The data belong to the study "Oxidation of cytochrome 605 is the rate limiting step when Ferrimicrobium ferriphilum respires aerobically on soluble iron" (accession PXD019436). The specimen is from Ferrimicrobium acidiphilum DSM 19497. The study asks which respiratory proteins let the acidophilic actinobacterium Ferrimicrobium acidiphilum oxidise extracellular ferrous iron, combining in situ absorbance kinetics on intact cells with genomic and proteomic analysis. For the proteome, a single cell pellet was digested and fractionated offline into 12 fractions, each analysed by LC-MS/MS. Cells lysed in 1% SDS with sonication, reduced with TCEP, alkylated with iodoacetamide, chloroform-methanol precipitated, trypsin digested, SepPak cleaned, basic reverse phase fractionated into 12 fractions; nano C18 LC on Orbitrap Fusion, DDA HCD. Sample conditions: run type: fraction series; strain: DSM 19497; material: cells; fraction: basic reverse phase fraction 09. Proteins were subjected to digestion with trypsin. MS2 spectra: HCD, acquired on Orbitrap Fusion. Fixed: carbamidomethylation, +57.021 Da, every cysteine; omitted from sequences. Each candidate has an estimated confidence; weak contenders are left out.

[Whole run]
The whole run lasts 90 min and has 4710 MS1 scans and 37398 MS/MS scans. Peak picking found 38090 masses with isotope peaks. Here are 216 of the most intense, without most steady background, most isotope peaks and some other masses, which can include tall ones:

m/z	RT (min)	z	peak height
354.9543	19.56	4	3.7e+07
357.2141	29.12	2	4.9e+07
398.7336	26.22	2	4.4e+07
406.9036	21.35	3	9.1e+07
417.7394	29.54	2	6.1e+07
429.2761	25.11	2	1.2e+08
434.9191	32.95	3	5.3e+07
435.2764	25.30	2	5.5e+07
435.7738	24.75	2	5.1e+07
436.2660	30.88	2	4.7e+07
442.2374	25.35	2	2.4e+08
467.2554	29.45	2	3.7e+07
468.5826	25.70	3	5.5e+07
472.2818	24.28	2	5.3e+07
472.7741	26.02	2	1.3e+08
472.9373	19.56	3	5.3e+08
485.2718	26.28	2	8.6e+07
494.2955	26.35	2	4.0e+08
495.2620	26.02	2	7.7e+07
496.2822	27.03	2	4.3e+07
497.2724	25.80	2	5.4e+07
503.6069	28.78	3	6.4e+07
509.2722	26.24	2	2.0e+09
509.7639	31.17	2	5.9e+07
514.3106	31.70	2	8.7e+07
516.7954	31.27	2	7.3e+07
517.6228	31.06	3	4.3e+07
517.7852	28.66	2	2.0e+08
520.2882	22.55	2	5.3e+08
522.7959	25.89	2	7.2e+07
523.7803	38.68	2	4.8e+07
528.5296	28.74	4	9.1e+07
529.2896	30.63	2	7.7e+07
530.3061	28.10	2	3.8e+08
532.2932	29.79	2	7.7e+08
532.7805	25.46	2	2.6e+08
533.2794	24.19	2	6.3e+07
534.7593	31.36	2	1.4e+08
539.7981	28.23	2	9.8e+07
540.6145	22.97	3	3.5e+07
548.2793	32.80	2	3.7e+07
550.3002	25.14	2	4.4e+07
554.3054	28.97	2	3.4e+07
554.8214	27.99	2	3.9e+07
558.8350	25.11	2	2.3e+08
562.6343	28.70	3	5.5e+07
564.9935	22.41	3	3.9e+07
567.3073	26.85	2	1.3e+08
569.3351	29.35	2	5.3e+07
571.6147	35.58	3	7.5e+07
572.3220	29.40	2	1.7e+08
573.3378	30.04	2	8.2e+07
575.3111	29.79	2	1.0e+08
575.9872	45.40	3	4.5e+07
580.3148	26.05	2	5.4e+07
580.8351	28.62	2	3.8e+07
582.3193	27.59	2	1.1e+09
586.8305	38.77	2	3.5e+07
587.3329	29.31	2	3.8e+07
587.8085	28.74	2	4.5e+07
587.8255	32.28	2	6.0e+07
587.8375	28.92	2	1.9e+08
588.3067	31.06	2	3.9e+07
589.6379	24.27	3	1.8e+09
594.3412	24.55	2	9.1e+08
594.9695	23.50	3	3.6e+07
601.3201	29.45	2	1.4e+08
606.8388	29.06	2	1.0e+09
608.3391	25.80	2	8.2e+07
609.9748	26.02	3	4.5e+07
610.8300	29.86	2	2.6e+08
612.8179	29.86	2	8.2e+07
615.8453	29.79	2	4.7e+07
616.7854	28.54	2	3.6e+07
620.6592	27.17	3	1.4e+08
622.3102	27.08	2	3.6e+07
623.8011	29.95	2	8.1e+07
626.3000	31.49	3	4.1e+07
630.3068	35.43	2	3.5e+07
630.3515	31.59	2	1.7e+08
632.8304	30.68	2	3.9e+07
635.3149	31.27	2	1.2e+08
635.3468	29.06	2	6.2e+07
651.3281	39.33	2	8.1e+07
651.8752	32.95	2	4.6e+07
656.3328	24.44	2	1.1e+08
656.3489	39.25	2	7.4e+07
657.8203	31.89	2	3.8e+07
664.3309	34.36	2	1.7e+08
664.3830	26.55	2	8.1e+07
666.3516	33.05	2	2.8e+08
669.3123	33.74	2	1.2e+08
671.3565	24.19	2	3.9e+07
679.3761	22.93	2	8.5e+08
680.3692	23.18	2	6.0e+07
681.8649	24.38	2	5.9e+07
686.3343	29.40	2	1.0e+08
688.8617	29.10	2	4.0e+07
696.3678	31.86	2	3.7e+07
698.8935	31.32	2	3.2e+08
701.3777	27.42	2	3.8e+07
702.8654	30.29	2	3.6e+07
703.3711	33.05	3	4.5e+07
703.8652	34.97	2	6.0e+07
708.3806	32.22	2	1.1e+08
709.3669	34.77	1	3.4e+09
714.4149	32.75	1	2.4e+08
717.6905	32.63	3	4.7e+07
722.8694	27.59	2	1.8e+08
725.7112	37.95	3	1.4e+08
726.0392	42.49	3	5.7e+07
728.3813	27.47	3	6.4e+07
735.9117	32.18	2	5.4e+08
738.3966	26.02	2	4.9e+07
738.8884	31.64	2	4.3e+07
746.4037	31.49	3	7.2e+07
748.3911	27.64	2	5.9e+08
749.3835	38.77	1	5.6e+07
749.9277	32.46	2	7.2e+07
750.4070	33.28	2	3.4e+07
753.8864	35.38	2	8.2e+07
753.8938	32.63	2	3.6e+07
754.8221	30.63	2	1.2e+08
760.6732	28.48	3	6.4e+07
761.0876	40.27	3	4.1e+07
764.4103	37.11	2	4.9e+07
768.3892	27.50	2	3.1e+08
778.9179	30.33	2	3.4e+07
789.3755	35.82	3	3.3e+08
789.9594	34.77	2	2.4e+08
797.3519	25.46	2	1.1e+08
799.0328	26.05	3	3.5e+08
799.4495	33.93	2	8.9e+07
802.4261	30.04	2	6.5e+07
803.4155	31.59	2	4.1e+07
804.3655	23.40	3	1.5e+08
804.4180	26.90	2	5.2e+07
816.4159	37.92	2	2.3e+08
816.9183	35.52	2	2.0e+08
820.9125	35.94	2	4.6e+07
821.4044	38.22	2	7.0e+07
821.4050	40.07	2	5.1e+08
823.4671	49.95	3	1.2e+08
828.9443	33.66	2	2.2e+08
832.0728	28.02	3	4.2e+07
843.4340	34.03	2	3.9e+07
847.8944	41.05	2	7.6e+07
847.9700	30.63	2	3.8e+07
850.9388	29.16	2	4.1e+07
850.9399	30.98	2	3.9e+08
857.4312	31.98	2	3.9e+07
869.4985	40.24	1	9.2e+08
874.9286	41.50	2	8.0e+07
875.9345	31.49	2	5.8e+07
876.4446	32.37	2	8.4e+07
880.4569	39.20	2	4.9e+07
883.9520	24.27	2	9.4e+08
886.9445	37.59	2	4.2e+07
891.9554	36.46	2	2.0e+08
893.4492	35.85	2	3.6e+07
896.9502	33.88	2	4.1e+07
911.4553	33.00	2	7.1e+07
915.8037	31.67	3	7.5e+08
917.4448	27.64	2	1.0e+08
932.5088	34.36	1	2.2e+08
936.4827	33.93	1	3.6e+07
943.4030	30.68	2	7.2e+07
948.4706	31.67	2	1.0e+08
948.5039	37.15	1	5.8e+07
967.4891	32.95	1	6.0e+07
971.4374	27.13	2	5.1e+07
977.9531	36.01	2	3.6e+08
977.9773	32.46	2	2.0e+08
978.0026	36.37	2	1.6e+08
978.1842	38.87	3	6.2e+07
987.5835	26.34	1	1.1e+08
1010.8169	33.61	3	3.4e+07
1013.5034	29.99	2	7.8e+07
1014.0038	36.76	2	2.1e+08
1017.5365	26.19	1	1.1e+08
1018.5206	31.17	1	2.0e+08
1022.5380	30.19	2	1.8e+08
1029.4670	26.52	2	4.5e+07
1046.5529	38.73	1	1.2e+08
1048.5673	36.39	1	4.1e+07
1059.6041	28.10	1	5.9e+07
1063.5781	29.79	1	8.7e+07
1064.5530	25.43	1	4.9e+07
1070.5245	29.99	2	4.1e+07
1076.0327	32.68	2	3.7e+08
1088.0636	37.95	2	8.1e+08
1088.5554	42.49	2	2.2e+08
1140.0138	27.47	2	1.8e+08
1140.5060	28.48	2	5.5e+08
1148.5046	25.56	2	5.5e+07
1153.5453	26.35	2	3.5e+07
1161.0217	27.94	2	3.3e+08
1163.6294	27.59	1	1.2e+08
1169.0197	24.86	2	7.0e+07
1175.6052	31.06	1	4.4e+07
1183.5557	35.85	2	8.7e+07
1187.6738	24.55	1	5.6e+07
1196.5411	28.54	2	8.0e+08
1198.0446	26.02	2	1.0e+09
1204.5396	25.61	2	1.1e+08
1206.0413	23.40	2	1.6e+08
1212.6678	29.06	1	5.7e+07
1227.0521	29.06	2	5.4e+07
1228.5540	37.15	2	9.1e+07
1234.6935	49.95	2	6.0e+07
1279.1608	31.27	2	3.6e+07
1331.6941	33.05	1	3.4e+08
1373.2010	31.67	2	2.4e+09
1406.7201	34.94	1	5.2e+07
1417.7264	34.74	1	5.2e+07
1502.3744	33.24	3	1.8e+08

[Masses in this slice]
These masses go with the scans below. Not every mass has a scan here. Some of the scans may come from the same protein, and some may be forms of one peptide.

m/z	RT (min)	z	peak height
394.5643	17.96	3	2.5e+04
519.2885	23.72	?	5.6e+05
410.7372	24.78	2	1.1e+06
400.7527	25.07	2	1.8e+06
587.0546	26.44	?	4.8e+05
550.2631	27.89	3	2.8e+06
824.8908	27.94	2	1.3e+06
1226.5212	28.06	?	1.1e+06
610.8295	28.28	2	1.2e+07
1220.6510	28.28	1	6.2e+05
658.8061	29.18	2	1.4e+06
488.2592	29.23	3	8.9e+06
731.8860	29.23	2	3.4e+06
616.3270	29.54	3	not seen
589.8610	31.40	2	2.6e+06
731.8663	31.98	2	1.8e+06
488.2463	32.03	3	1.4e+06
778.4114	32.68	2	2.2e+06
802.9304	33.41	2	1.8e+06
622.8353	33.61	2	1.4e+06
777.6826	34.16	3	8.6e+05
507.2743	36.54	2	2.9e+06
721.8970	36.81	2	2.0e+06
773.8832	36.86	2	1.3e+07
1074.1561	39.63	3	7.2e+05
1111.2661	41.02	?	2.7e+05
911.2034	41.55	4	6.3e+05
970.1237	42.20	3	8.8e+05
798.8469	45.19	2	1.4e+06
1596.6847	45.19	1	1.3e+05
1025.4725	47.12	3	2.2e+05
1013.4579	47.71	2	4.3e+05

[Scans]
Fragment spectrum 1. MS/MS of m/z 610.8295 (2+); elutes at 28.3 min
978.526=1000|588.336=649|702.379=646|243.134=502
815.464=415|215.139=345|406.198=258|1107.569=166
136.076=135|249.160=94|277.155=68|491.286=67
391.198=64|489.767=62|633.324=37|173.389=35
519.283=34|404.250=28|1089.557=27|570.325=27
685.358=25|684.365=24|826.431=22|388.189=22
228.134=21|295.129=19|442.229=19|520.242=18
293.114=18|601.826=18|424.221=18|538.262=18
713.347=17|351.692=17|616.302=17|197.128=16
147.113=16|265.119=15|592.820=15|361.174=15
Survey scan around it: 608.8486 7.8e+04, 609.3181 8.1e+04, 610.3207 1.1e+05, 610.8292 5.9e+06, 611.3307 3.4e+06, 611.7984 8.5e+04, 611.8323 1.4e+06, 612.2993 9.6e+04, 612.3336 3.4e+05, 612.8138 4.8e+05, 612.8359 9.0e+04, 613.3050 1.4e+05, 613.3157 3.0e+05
Possible peptides:
#1 LEYLNPSGSIK	99%
Protein: Cysteine synthase (cysK, A0A0D8FVF2)
Labelled peaks: imm(Y) 136.076; y1 147.113; a2 215.139; LN internal 228.134; b2 243.134; YL-CO internal 249.160; EY-CO internal 265.119; YL internal 277.155; EY internal 293.114; y7(2+) 351.692; b3-H2O 388.189; YLN internal 391.198; y4 404.250; b3 406.198; PSGSI internal 442.229; y9(2+) 489.767; y5 491.286; b4 519.283; EYLN internal 520.242; y6-H2O 570.325; y6 588.336; prec-H2O(2+) 601.826; b5-NH3 616.302; b5 633.324; y7-H2O 684.365; y7-NH3 685.358; y7 702.379; b6-NH3 713.347; y8 815.464; y9 978.526; y10-H2O 1089.557; y10 1107.569

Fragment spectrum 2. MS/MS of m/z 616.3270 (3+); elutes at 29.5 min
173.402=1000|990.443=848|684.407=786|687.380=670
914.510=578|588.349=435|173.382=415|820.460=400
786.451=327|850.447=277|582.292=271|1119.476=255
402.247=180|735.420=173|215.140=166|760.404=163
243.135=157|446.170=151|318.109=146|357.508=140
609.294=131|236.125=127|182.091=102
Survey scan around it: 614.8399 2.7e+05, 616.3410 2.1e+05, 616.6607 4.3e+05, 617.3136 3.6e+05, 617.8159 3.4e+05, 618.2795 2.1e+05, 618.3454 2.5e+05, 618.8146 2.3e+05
Possible peptides:
#1 LLRDSVPSEDFSVVQR	90%
Protein: ABC1 atypical kinase-like domain-containing protein (ubiB1, A0A0D8FSK2)
Labelled peaks: y3 402.247; y10(2+) 582.292; y5 588.349; b6 684.407; y6 735.420; y7 850.447

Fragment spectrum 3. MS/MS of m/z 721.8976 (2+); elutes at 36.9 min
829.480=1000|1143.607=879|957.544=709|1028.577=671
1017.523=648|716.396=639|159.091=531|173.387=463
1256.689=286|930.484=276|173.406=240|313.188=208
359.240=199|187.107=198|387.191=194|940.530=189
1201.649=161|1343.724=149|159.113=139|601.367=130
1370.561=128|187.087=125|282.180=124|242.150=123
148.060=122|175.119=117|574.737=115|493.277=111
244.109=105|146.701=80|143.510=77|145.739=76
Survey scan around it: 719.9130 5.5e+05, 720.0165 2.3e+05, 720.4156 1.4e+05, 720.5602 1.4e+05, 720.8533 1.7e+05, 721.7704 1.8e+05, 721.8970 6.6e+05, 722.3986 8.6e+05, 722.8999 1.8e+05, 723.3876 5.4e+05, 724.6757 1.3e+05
Possible peptides:
#1 VSLDAQLDEIALR	99%
Protein: Magnesium-chelatase 38 kDa subunit (bchI2, A0A0D8FRT8)
Labelled peaks: a2 159.113; y1 175.119; b2 187.107; QL internal 242.150; b3-H2O 282.180; AQL internal 313.188; y3 359.240; SLDA internal 387.191; y5 601.367; y6 716.396; y7 829.480; y8 957.544; y9 1028.577; y10 1143.607; y11 1256.689; y12 1343.724

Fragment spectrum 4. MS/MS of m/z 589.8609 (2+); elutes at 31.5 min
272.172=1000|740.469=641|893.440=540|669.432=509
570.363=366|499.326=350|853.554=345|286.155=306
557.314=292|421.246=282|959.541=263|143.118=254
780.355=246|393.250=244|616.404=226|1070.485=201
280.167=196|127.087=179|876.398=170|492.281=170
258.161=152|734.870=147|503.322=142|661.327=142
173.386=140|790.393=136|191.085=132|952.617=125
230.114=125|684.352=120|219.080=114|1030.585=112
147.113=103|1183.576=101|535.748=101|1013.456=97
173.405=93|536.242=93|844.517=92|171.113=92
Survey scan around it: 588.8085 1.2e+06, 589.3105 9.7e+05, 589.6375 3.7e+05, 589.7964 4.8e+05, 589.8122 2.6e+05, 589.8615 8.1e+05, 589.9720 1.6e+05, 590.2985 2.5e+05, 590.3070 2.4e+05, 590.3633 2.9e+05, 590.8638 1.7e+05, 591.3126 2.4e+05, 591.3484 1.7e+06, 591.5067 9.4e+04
Possible peptides:
#1 EPVLAVAPALAK	99%
Protein: NADH-quinone oxidoreductase (nqo3, A0A0D8FYQ4)
Labelled peaks: y1 147.113; b4-H2O 421.246; b5-H2O 492.281; y5 499.326; y6 570.363; y7 669.432; y8 740.469; y9 853.554; y10 952.617

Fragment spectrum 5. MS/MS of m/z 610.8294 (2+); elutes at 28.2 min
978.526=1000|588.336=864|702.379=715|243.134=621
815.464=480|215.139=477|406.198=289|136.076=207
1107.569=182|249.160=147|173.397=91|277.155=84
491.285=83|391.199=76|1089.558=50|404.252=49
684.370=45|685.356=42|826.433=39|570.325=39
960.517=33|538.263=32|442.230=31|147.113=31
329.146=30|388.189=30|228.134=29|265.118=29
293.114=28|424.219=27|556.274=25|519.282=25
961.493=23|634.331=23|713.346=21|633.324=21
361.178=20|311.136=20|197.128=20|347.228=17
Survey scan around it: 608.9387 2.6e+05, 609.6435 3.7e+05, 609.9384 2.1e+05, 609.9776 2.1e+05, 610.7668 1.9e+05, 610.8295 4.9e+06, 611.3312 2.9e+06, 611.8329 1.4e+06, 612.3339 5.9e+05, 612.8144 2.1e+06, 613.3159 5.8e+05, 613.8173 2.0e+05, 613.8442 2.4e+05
Same precursor as scan 1 and at about the same time. Recurring here: scan 1's y1, y4, y5, y6, y7, y8, y9 and y10.
Possible peptides:
#1 LEYLNPSGSIK	99%
Protein: Cysteine synthase (cysK, A0A0D8FVF2)
Labelled peaks: imm(Y) 136.076; y1 147.113; a2 215.139; LN internal 228.134; b2 243.134; YL-CO internal 249.160; EY-CO internal 265.118; YL internal 277.155; EY internal 293.114; PSGS internal 329.146; y3 347.228; b3-H2O 388.189; YLN internal 391.199; y4 404.252; b3 406.198; PSGSI internal 442.230; y5 491.285; b4 519.282; y6-H2O 570.325; y6 588.336; b5 633.324; y7-H2O 684.370; y7-NH3 685.356; y7 702.379; b6-NH3 713.346; y8 815.464; y9-H2O 960.517; y9-NH3 961.493; y9 978.526; y10-H2O 1089.558; y10 1107.569

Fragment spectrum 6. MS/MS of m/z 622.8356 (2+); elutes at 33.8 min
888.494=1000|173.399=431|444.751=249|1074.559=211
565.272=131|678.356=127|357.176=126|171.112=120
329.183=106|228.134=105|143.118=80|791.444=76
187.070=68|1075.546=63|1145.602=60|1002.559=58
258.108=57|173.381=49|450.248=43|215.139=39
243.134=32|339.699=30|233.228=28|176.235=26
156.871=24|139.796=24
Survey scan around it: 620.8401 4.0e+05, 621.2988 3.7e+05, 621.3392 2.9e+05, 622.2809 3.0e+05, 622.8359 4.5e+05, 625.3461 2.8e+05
Possible peptides:
#1 VAGEPLIDFAGR	99%
Protein: NADH-quinone oxidoreductase (nqo3, A0A0D8FYQ4)
Labelled peaks: a2 143.118; b2 171.112; GE internal 187.070; b3 228.134; AGE internal 258.108; a4 329.183; b4 357.176; y8(2+) 444.751; y4 450.248; y5 565.272; y6 678.356; y7 791.444; y8 888.494; y10 1074.559; y11 1145.602

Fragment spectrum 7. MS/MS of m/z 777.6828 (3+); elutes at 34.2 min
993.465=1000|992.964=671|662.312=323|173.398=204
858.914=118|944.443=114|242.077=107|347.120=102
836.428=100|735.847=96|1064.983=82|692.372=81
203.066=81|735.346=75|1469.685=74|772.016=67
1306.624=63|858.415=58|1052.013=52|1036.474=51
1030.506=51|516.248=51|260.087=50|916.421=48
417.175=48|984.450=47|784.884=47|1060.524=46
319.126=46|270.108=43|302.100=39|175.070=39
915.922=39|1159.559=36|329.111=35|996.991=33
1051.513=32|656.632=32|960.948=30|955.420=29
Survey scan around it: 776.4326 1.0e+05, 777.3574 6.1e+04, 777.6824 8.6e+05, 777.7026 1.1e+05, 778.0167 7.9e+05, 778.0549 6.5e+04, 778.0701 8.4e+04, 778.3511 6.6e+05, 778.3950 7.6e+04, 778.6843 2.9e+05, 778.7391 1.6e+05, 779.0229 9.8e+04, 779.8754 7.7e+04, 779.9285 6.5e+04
Possible peptides:
#1 DSGSPGDFVYFQ(+0.98)GHGSPGIYSR	98%
Protein: Pyruvate dehydrogenase E1 component (aceE, A0A0D8FY29)
Labelled peaks: a2 175.070; b2 203.066; b3-H2O 242.077; b3 260.087; PGD internal 270.108; a4 319.126; b4-H2O 329.111; b4 347.120; PGDF internal 417.175; PGDFV internal 516.248; y6 692.372; y13(2+) 735.346; y13(2+) iso1 735.847; prec-NH3(3+) 772.016; y14(2+) 784.884; y8 836.428; y15(2+) 858.415; y15(2+) iso1 858.914; y16(2+) 915.922; y16(2+) iso1 916.421; y17(2+) 944.443; y18-NH3(2+) 984.450; y18(2+) 992.964; y18(2+) iso1 993.465; y10 1030.506; y19(2+) 1036.474; y20(2+) 1064.983; y11 1159.559; y12 1306.624; y13 1469.685

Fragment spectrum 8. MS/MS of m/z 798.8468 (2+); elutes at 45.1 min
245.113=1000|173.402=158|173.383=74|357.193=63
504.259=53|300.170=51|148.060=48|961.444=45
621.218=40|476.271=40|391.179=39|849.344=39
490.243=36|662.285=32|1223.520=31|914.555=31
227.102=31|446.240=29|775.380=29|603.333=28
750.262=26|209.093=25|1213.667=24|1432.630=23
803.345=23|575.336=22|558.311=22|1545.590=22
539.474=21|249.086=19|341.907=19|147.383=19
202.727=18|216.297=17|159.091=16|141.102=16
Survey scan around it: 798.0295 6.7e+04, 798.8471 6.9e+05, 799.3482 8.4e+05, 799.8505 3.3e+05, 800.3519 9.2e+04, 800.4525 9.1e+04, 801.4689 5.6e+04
Possible peptides:
#1 IWGFVGDGEFDEPE	99%
Protein: Pyruvate dehydrogenase E1 component (aceE, A0A0D8FY29)
Labelled peaks: y1 148.060; imm(W) 159.091; y2-H2O 227.102; y2 245.113; b2 300.170; b3 357.193; WGF internal 391.179; WGFV internal 490.243; b4 504.259; a5 575.336; b5 603.333; b7 775.380; b9 961.444; b11 1223.520

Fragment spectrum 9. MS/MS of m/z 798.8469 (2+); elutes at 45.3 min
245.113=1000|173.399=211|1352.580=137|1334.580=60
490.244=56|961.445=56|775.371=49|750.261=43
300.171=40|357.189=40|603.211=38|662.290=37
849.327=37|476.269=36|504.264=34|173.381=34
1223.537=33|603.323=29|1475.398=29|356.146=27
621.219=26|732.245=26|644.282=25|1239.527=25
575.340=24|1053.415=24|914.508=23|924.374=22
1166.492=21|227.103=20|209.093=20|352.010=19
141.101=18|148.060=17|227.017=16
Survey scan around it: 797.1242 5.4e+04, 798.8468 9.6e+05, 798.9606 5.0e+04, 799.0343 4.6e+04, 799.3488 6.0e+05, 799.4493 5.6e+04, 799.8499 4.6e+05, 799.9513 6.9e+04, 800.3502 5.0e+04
Same precursor as scan 8 and at about the same time. The peaks in common include scan 8's b3, b4, b5, b7, b9, b11, y1 and y2.
Possible peptides:
#1 IWGFVGDGEFDEPE	99%
Protein: Pyruvate dehydrogenase E1 component (aceE, A0A0D8FY29)
Labelled peaks: y1 148.060; y2-H2O 227.103; y2 245.113; b2 300.171; y3-H2O 356.146; b3 357.189; a4 476.269; WGFV internal 490.244; b4 504.264; b5 603.323; b7 775.371; b9 961.445; b11 1223.537; b12-H2O 1334.580; b12 1352.580

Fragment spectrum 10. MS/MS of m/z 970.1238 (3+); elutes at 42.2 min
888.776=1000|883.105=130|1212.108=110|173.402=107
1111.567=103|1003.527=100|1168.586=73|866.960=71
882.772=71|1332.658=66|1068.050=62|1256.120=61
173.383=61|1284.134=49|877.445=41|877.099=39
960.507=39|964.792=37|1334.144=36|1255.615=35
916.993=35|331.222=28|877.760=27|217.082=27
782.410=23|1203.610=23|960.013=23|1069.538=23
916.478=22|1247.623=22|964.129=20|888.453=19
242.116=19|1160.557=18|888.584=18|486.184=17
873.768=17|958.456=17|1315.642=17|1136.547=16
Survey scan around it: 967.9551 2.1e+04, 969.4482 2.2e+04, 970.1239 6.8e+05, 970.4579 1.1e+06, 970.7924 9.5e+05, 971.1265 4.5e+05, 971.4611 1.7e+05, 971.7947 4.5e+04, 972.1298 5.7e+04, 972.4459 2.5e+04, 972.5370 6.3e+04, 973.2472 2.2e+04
Possible peptides:
#1 DEPGSSNSESSVGLVLSEVFAENQDRR	90%
Protein: Ribonuclease J 1 (rnjA, A0A0D8FVU2)
Labelled peaks: a2 217.082; PGS internal 242.116; y2 331.222; b5 486.184; y15(2+) 866.960; y25(3+) 888.776; y17(2+) 960.013; y17(2+) iso1 960.507; prec-H2O(3+) 964.129; y18(2+) 1003.527; y19(2+) 1068.050; y20(2+) 1111.567; y21(2+) 1168.586; y22(2+) 1212.108; y23(2+) 1255.615; y23(2+) iso1 1256.120; y24(2+) 1284.134; y25(2+) 1332.658

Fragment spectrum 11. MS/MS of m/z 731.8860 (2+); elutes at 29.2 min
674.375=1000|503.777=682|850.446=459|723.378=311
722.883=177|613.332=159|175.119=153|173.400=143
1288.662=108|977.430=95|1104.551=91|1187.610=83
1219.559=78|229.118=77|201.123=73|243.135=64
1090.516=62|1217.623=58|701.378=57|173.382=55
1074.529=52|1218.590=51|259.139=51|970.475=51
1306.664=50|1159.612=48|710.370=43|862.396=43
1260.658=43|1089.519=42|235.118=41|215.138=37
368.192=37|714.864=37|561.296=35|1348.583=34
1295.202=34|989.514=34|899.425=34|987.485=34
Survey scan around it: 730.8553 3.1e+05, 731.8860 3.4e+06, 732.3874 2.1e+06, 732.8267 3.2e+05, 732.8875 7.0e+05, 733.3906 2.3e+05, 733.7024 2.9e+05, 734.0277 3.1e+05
Possible peptides:
#1 DLLDRPGGYSLTR	99%
Protein: Uncharacterized protein (FEAC_14840, A0A0D8FWP8)
Labelled peaks: y1 175.119; a2 201.123; LT internal 215.138; b2 229.118; y2-NH3 259.139; y7-H2O(2+) 368.192; y9(2+) 503.777; y10(2+) 561.296; b5 613.332; y12(2+) 674.375; prec-H2O(2+) 722.883; prec-NH3(2+) 723.378; y8 850.446; b9-NH3 970.475; b9 987.485; y9-NH3 989.514; b10 1074.529; y10-NH3 1104.551; a11 1159.612; b11 1187.610; y11-NH3 1217.623; a12 1260.658; b12 1288.662

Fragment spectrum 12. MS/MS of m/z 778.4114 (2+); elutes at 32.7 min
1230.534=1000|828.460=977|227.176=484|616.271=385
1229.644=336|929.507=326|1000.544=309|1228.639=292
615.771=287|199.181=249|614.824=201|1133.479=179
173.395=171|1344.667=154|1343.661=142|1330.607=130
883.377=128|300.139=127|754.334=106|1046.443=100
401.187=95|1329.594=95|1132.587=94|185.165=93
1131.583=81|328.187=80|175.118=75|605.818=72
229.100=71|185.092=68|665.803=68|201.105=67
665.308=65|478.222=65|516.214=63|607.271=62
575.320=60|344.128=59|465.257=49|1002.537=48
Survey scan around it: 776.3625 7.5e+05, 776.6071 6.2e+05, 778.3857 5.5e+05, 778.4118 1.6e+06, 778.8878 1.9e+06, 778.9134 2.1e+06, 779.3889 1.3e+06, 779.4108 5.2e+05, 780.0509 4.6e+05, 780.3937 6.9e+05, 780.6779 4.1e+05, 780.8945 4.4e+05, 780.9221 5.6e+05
Possible peptides:
#1 VLDPMATPGVASIER	99%
Protein: NADH-quinone oxidoreductase (nqo3, A0A0D8FYQ4)
Labelled peaks: y1 175.118; a2 185.165; PMA internal 300.139; b3 328.187; DPM internal 344.128; PMAT internal 401.187; y9(2+) 465.257; y5 575.320; y12-H2O(2+) 605.818; y12(2+) 614.824; y8 828.460; y9 929.507; y10 1000.544; y11 1131.583; y11 iso1 1132.587; y12 1228.639; y12 iso1 1229.644; y13 1343.661; y13 iso1 1344.667
Apparently also in the isolation window: ILVPSYEFESSER (2+), giving b2 227.176; y5 607.271; y6 754.334; y7 883.377; y8 1046.443; y9 1133.479; y10 1230.534; y11 1329.594

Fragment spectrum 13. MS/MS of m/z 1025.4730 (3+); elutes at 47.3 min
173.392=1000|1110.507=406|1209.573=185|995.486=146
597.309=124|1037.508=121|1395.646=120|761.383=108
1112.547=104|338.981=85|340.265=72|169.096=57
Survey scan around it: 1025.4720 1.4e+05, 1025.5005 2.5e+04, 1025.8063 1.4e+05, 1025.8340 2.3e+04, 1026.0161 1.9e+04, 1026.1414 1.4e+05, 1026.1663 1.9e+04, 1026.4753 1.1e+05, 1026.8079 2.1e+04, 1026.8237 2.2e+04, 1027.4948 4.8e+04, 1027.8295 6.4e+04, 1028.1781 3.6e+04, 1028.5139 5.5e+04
Possible peptides:
#1 FAHQIPDIDPDETAEWVDSFDSLVDGR	90%
Protein: Pyruvate dehydrogenase E1 component (aceE, A0A0D8FY29)
Labelled peaks: b5 597.309; y7 761.383; y9 995.486; b9 1037.508; y10 1110.507; y11 1209.573; y12 1395.646

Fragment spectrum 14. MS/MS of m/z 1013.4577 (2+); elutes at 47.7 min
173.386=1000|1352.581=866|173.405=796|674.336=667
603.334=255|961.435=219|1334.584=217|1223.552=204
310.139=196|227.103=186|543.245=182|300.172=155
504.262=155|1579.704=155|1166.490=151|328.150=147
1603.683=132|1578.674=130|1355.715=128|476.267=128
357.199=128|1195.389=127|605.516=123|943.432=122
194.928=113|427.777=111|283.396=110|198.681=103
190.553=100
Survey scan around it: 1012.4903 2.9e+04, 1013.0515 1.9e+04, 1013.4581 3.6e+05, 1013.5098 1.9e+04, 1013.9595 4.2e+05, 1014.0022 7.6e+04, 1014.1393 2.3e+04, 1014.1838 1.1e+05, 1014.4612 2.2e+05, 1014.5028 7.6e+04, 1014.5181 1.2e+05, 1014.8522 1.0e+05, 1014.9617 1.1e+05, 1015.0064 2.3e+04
Compared with scan 9, this peptide measures about 429.22 Da heavier. Shared peaks include that scan's b2, b3, b4, b5, b9, b11 and b12. Moved by the same mass: scan 9's y2 to 674.336 (y7 here).
Possible peptides:
#1 IWGFVGDGEFDEPETSGAL	90%
Protein: Pyruvate dehydrogenase E1 component (aceE, A0A0D8FY29)
Labelled peaks: EP internal 227.103; b2 300.172; PET-H2O internal 310.139; PET internal 328.150; b3 357.199; a4 476.267; b4 504.262; PETSGA internal 543.245; b5 603.334; y7 674.336; b9-H2O 943.432; b9 961.435; b11 1223.552; b12-H2O 1334.584; b12 1352.581; b14 1578.674

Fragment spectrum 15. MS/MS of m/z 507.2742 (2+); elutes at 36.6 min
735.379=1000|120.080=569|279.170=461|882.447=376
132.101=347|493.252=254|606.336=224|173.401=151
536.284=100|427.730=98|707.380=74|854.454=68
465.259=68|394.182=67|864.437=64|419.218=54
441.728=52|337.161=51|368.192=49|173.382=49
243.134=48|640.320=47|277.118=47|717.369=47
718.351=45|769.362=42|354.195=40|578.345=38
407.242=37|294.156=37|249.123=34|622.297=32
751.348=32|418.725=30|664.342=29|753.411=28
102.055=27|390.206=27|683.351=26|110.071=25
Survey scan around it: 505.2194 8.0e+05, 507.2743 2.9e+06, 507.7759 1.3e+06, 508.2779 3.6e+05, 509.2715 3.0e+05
Possible peptides:
#1 AQHGVLEFL	99%
Protein: NADH-quinone oxidoreductase (nqo3, A0A0D8FYQ4)
Labelled peaks: imm(E) 102.055; imm(H) 110.071; imm(F) 120.080; y1 132.101; LE internal 243.134; EF-CO internal 249.123; EF internal 277.118; y2 279.170; HGV internal 294.156; b3 337.161; b7(2+) 368.192; y3-H2O 390.206; b4 394.182; HGVL internal 407.242; b8(2+) 441.728; a5 465.259; b5 493.252; a6 578.345; b6 606.336; a7 707.380; b7-H2O 717.369; b7-NH3 718.351; b7 735.379; a8 854.454; b8-H2O 864.437; b8 882.447

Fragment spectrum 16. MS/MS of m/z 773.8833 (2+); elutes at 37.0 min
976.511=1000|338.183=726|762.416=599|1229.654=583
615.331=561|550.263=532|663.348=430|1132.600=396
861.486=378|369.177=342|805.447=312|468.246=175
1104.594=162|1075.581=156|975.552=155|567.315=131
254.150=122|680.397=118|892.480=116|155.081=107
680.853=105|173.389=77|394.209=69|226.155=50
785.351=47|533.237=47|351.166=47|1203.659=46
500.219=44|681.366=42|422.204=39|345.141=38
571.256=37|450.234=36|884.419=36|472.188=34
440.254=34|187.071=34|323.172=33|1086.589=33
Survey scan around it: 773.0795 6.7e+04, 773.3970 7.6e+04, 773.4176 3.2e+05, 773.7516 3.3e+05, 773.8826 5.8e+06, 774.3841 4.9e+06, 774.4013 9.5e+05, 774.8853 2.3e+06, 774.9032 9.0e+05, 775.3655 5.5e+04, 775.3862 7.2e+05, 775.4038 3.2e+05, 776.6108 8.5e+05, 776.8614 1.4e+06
Possible peptides:
#1 ADMPGVDVVLPDYR	99%
Protein: Ribonuclease J 1 (rnjA, A0A0D8FVU2)
Labelled peaks: PG internal 155.081; b2 187.071; PGV internal 254.150; y2 338.183; PGVD internal 369.177; PGVDV internal 468.246; b5 472.188; y4-NH3 533.237; y4 550.263; PGVDVV internal 567.315; b6 571.256; y11(2+) 615.331; y5 663.348; y12(2+) 680.853; y6 762.416; b8 785.351; y7 861.486; b9 884.419; y8 976.511; y9 1075.581; y10 1132.600; y11 1229.654
Apparently also in the isolation window: AGTDVEGIPIFDSVK (2+), giving b4 345.141; y7 805.447; y9 975.552; y10 1104.594; y11 1203.659

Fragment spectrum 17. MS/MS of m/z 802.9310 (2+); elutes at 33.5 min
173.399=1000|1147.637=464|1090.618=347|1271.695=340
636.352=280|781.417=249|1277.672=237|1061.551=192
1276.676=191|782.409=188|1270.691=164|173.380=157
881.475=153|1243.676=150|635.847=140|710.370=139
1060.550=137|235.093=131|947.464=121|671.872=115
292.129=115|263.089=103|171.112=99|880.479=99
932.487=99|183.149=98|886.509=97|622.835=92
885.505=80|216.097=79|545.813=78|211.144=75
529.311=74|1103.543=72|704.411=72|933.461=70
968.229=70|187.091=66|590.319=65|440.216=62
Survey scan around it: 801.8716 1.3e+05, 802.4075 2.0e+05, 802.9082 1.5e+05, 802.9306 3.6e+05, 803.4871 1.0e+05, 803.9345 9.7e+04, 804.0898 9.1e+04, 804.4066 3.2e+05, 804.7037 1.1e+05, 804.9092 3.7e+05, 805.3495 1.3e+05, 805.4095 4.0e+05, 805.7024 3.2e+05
Possible peptides:
#1 LGSAEGPIVATTDFVK	90%
Protein: Pyruvate dehydrogenase E1 component (aceE, A0A0D8FY29)
Labelled peaks: b2 171.112; GSA internal 216.097; b5-H2O 440.216; y10(2+) 545.813; y6 710.370; y7 781.417; y8 880.479; y10 1090.618; y11 1147.637; y12 1276.676; y12 iso1 1277.672

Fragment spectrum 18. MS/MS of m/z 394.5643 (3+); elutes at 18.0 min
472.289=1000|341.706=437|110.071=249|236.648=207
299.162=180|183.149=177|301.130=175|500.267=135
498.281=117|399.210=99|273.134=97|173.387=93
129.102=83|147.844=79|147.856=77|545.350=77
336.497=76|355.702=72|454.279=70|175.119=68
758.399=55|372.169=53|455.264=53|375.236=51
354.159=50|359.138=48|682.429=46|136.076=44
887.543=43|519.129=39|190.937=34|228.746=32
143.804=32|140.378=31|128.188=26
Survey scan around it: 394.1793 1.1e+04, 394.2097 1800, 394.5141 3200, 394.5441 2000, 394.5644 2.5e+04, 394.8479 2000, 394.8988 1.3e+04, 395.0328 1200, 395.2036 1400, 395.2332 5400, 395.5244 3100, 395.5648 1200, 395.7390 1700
Possible peptides:
#1 HYAKPIPISR	99%
Protein: NADH-quinone oxidoreductase (nqo3, A0A0D8FYQ4)
Labelled peaks: imm(H) 110.071; imm(Y) 136.076; y1 175.119; y4(2+) 236.648; a2 273.134; b5(2+) 299.162; b2 301.130; b3-H2O 354.159; b6(2+) 355.702; b3 372.169; y3 375.236; y4-H2O 454.279; y4-NH3 455.264; y4 472.289; b4 500.267; y6 682.429

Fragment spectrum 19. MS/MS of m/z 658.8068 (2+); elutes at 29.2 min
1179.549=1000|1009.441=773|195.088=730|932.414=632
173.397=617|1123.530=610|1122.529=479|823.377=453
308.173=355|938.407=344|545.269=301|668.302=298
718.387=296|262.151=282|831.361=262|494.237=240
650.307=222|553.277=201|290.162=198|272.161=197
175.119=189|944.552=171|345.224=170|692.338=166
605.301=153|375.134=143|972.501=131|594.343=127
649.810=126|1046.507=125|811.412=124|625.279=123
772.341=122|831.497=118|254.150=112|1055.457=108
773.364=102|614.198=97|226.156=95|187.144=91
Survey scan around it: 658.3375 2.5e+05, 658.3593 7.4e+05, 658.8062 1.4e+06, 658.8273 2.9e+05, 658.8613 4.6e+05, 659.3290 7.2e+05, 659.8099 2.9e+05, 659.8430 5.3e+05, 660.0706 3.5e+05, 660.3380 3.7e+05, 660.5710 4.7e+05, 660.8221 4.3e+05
Possible peptides:
#1 HGIADMFGPQ(+0.98)SR	95%
Protein: Pyruvate dehydrogenase E1 component (aceE, A0A0D8FY29)
Labelled peaks: y1 175.119; b2 195.088; y2 262.151; b3-H2O 290.162; b3 308.173; b5 494.237; y5 545.269; b6 625.279; prec-H2O(2+) 649.810; y6 692.338; b7 772.341; y7 823.377; y8 938.407; y9 1009.441; b10 1055.457; y10 1122.529; y10 iso1 1123.530; y11 1179.549

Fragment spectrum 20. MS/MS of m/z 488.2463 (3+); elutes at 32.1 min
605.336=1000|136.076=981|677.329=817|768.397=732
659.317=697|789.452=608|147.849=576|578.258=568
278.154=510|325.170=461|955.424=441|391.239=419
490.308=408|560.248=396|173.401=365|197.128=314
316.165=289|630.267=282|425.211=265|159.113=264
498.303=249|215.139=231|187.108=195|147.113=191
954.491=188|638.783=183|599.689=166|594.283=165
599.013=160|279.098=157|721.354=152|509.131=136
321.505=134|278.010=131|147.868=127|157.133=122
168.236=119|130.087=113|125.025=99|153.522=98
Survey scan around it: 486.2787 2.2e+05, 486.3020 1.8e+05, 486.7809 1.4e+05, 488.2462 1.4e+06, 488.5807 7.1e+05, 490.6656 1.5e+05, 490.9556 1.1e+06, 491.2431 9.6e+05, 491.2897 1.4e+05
Possible peptides:
#1 ELEHSVYDVLMK	99%
Protein: Sporulation initiation inhibitor protein Soj (soj, A0A0D8FT42)
Labelled peaks: y1-NH3 130.087; imm(Y) 136.076; y1 147.113; SV-CO internal 159.113; SV internal 187.108; a2 215.139; y2 278.154; YD internal 279.098; y3 391.239; y4 490.308; b5-H2O 578.258; y5 605.336; b6-H2O 677.329; y6 768.397; y8 954.491; b8-H2O 955.424

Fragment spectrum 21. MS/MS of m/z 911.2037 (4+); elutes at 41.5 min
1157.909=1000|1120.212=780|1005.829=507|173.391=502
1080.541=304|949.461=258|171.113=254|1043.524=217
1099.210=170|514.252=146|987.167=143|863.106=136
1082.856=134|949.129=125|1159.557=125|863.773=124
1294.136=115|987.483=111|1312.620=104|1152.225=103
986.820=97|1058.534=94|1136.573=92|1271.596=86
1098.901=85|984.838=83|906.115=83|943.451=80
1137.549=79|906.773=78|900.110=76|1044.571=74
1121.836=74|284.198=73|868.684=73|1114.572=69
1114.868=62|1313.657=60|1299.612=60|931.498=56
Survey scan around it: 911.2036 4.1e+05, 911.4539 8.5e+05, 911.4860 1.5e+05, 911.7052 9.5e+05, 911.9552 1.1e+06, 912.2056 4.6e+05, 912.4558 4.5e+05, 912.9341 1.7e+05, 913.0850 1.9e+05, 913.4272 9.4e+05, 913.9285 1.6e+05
Possible peptides:
#1 AVIDDLGLEEPSKDPTQMRPEEM(+15.99)IAEIQELTK	55%
#2 AVIDDLGLEEPSKDPTQM(+15.99)RPEEMIAEIQELTK	35%
Protein: ABC1 atypical kinase-like domain-containing protein (ubiB1, A0A0D8FSK2)
Labelled peaks (first sequence): b2 171.113; b3 284.198; b5 514.252; y22(3+) 863.106; y30(4+) 868.684; y23(3+) 906.115; y24(3+) 949.129; y24(3+) iso1 949.461; y25(3+) 986.820; y26(3+) 1005.829; y27(3+) 1043.524; y18(2+) 1080.541; y29(3+) 1120.212; y30(3+) 1157.909; y22(2+) 1294.136; b23(2+) 1299.612

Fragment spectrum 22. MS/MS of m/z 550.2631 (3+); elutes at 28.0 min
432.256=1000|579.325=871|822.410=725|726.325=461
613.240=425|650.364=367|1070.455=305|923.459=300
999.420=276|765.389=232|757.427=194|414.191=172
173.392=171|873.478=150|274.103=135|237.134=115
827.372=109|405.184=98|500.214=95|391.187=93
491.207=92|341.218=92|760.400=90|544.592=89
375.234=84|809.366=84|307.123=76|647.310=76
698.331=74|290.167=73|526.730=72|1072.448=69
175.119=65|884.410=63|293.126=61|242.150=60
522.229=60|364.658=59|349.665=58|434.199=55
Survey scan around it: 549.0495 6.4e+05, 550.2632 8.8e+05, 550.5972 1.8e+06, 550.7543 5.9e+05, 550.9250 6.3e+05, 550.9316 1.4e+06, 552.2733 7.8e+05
Possible peptides:
#1 VHSECLTGDAFGSLR	99%
Protein: Riboflavin biosynthesis protein RibBA (ribBA, A0A0D8FSS6)
Labelled peaks: y1 175.119; b2 237.134; TGD internal 274.103; y5(2+) 290.167; b5(2+) 307.123; y3 375.234; b7-H2O(2+) 405.184; b7(2+) 414.191; y4 432.256; b9-H2O(2+) 491.207; b9(2+) 500.214; b10-H2O(2+) 526.730; prec-NH3(3+) 544.592; y5 579.325; b5 613.240; y6 650.364; a6 698.331; b6 726.325; y7 765.389; b7-H2O 809.366; y8 822.410; b7 827.372; y9 923.459; b9 999.420; b10 1070.455

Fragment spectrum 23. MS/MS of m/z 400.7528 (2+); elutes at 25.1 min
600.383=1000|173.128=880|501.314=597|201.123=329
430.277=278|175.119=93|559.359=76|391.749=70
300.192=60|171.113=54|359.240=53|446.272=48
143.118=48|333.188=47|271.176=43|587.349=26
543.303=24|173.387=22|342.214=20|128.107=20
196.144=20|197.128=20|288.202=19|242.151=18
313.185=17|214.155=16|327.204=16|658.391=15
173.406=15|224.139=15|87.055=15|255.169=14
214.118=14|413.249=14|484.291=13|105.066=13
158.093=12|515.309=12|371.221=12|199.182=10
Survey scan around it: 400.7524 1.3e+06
Possible peptides:
#1 SIVAAALR	99%
Protein: NADH-quinone oxidoreductase (nqo3, A0A0D8FYQ4)
Labelled peaks: VA-CO internal 143.118; y1-NH3 158.093; VA internal 171.113; a2 173.128; y1 175.119; b2 201.123; AAA internal 214.118; VAA internal 242.151; y2-NH3 271.176; y2 288.202; b3 300.192; VAAA internal 313.185; AAAL internal 327.204; y3-NH3 342.214; y3 359.240; prec-H2O(2+) 391.749; y4-NH3 413.249; y4 430.277; y5-NH3 484.291; y5 501.314; y6 600.383

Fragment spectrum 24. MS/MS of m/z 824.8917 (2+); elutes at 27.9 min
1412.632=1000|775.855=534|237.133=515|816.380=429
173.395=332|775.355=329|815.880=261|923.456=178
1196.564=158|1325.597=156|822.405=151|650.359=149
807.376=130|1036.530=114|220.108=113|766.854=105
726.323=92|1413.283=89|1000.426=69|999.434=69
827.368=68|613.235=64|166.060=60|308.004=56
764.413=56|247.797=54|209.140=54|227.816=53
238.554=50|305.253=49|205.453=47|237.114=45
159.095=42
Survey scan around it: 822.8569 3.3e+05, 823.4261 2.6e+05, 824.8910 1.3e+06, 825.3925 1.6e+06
The same neutral mass as scan 22, in a different charge state and at about the same time. The peaks in common include scan 22's b2, b5, b6, b7, y6, y8 and y9.
Possible peptides:
#1 VHSECLTGDAFGSLR	99%
Protein: Riboflavin biosynthesis protein RibBA (ribBA, A0A0D8FSS6)
Labelled peaks: a2 209.140; b2 237.133; b5 613.235; y6 650.359; b6 726.323; y14-NH3(2+) 766.854; y14(2+) 775.355; y14(2+) iso1 775.855; prec-H2O(2+) 815.880; prec-NH3(2+) 816.380; y8 822.405; b7 827.368; y9 923.456; y10 1036.530; y11 1196.564; y12 1325.597; y13 1412.632

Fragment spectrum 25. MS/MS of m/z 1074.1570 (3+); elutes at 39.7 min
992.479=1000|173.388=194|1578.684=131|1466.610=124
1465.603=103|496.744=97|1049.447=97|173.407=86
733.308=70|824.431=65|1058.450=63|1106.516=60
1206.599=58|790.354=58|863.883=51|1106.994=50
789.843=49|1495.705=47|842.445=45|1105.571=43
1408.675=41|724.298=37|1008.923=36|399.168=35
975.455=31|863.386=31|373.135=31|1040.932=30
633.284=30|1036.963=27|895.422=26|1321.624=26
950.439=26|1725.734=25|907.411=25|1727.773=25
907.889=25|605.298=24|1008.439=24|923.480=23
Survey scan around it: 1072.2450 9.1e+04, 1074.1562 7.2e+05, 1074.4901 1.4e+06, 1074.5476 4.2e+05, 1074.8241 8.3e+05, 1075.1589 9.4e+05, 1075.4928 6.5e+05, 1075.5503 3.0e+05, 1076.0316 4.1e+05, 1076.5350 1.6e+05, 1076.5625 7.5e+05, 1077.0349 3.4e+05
Possible peptides:
#1 DPWFEM(+15.99)GDRDTVIFSSDTIPGNESAVYR	90%
Protein: Ribonuclease J 1 (rnjA, A0A0D8FVU2)
Labelled peaks: b3 399.168; y9(2+) 496.744; b12-H2O(2+) 724.298; b12(2+) 733.308; b13(2+) 789.843; b14(2+) 863.386; b14(2+) iso1 863.883; y8 895.422; y9-NH3 975.455; y9 992.479; b18-H2O(2+) 1049.447; b18(2+) 1058.450; y10 1105.571; y11 1206.599; y12 1321.624; y13 1408.675; b12 1465.603; b12 iso1 1466.610; y14 1495.705; b13 1578.684; b14 1725.734

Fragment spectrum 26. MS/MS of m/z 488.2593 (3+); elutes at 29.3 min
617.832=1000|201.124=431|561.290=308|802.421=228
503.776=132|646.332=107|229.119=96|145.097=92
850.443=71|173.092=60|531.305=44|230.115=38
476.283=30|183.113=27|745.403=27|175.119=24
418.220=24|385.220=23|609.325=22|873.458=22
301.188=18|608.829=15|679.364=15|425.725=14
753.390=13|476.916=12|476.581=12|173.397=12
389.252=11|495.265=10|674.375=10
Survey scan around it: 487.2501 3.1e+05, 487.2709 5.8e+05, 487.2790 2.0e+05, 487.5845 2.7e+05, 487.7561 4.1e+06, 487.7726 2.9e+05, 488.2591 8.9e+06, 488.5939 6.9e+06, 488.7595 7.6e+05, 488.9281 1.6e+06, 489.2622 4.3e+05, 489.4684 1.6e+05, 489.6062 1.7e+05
Same neutral mass as scan 11, at another charge and at about the same time. Recurring here: scan 11's b2, y1, y8, y9(2+), y10(2+) and y12(2+).
Possible peptides:
#1 DLLDRPGGYSLTR	99%
Protein: Uncharacterized protein (FEAC_14840, A0A0D8FWP8)
Labelled peaks: y1 175.119; a2 201.124; b2 229.119; LDR internal 385.220; y3 389.252; y8(2+) 425.725; y4 476.283; y9-NH3(2+) 495.265; y9(2+) 503.776; y10(2+) 561.290; y11-H2O(2+) 608.829; y11-NH3(2+) 609.325; y11(2+) 617.832; y12(2+) 674.375; y7 753.390; y8 850.443

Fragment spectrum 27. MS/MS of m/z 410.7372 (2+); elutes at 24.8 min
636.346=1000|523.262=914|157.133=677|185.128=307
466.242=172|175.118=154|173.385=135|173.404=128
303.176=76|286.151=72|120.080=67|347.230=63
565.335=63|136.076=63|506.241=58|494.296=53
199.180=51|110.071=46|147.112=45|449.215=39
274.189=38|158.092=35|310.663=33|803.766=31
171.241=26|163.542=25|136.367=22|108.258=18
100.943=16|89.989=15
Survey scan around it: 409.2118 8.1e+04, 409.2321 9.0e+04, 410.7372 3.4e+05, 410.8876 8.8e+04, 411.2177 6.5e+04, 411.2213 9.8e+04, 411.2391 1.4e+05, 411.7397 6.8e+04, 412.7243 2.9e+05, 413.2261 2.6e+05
Possible peptides:
#1 ALLGYGAR	99%
Protein: ABC1 atypical kinase-like domain-containing protein (ubiB1, A0A0D8FSK2)
Labelled peaks: imm(Y) 136.076; a2 157.133; y1-NH3 158.092; y1 175.118; b2 185.128; y3-NH3 286.151; y3 303.176; y4-NH3 449.215; y4 466.242; y5 523.262; y6 636.346

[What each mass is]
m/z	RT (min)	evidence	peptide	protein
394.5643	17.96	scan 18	HYAKPIPISR	nqo3
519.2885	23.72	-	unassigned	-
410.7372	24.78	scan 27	ALLGYGAR	ubiB1
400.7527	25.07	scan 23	SIVAAALR	nqo3
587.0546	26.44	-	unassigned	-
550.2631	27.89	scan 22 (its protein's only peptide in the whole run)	VHSECLTGDAFGSLR	ribBA (rests on one peptide)
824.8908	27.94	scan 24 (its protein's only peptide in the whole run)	VHSECLTGDAFGSLR	ribBA (rests on one peptide)
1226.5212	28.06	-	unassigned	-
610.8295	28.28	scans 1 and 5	LEYLNPSGSIK	cysK
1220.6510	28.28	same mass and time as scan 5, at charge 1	LEYLNPSGSIK	cysK
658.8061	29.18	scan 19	HGIADMFGPQ(+0.98)SR	aceE
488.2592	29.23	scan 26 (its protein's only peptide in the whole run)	DLLDRPGGYSLTR	Uncharacterized protein (A0A0D8FWP8) (rests on one peptide)
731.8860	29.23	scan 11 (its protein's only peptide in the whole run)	DLLDRPGGYSLTR	Uncharacterized protein (A0A0D8FWP8) (rests on one peptide)
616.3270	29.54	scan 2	LLRDSVPSEDFSVVQR	ubiB1
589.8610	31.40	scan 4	EPVLAVAPALAK	nqo3
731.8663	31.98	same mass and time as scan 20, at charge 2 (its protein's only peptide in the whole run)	ELEHSVYDVLMK	soj (rests on one peptide)
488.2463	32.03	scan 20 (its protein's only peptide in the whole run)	ELEHSVYDVLMK	soj (rests on one peptide)
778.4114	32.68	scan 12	VLDPMATPGVASIER	nqo3
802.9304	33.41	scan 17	LGSAEGPIVATTDFVK	aceE
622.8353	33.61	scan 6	VAGEPLIDFAGR	nqo3
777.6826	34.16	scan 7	DSGSPGDFVYFQ(+0.98)GHGSPGIYSR	aceE
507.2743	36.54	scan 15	AQHGVLEFL	nqo3
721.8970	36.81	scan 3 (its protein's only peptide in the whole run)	VSLDAQLDEIALR	bchI2 (rests on one peptide)
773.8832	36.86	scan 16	ADMPGVDVVLPDYR	rnjA
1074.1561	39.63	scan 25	DPWFEM(+15.99)GDRDTVIFSSDTIPGNESAVYR	rnjA
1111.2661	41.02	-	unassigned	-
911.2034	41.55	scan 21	AVIDDLGLEEPSKDPTQMRPEEM(+15.99)IAEIQELTK (site uncertain)	ubiB1
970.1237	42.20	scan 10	DEPGSSNSESSVGLVLSEVFAENQDRR	rnjA
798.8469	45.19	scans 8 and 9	IWGFVGDGEFDEPE	aceE
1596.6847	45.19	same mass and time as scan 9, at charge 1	IWGFVGDGEFDEPE	aceE
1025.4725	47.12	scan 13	FAHQIPDIDPDETAEWVDSFDSLVDGR	aceE
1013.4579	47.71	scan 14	IWGFVGDGEFDEPETSGAL	aceE

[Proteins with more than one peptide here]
- Scans 2, 21 and 27: 3 peptides of ABC1 atypical kinase-like domain-containing protein (ubiB1, A0A0D8FSK2). These scans cover residues 139-154 and 401-440 of its 542 residues.
- Scans 4, 6, 12, 15, 18 and 23: 6 peptides of NADH-quinone oxidoreductase (nqo3, A0A0D8FYQ4). These scans cover residues 88-96, 135-144, 166-177, 518-525, 674-688 and 767-778 of its 838 residues.
- Scans 7, 8, 9, 13, 14, 17 and 19: 6 peptides of Pyruvate dehydrogenase E1 component (aceE, A0A0D8FY29). These scans cover residues 56-82, 183-204, 278-296, 730-741 and 869-884 of its 963 residues.
- Scans 10, 16 and 25: 3 peptides of Ribonuclease J 1 (rnjA, A0A0D8FVU2). These scans cover residues 47-60, 202-228 and 320-347 of its 555 residues.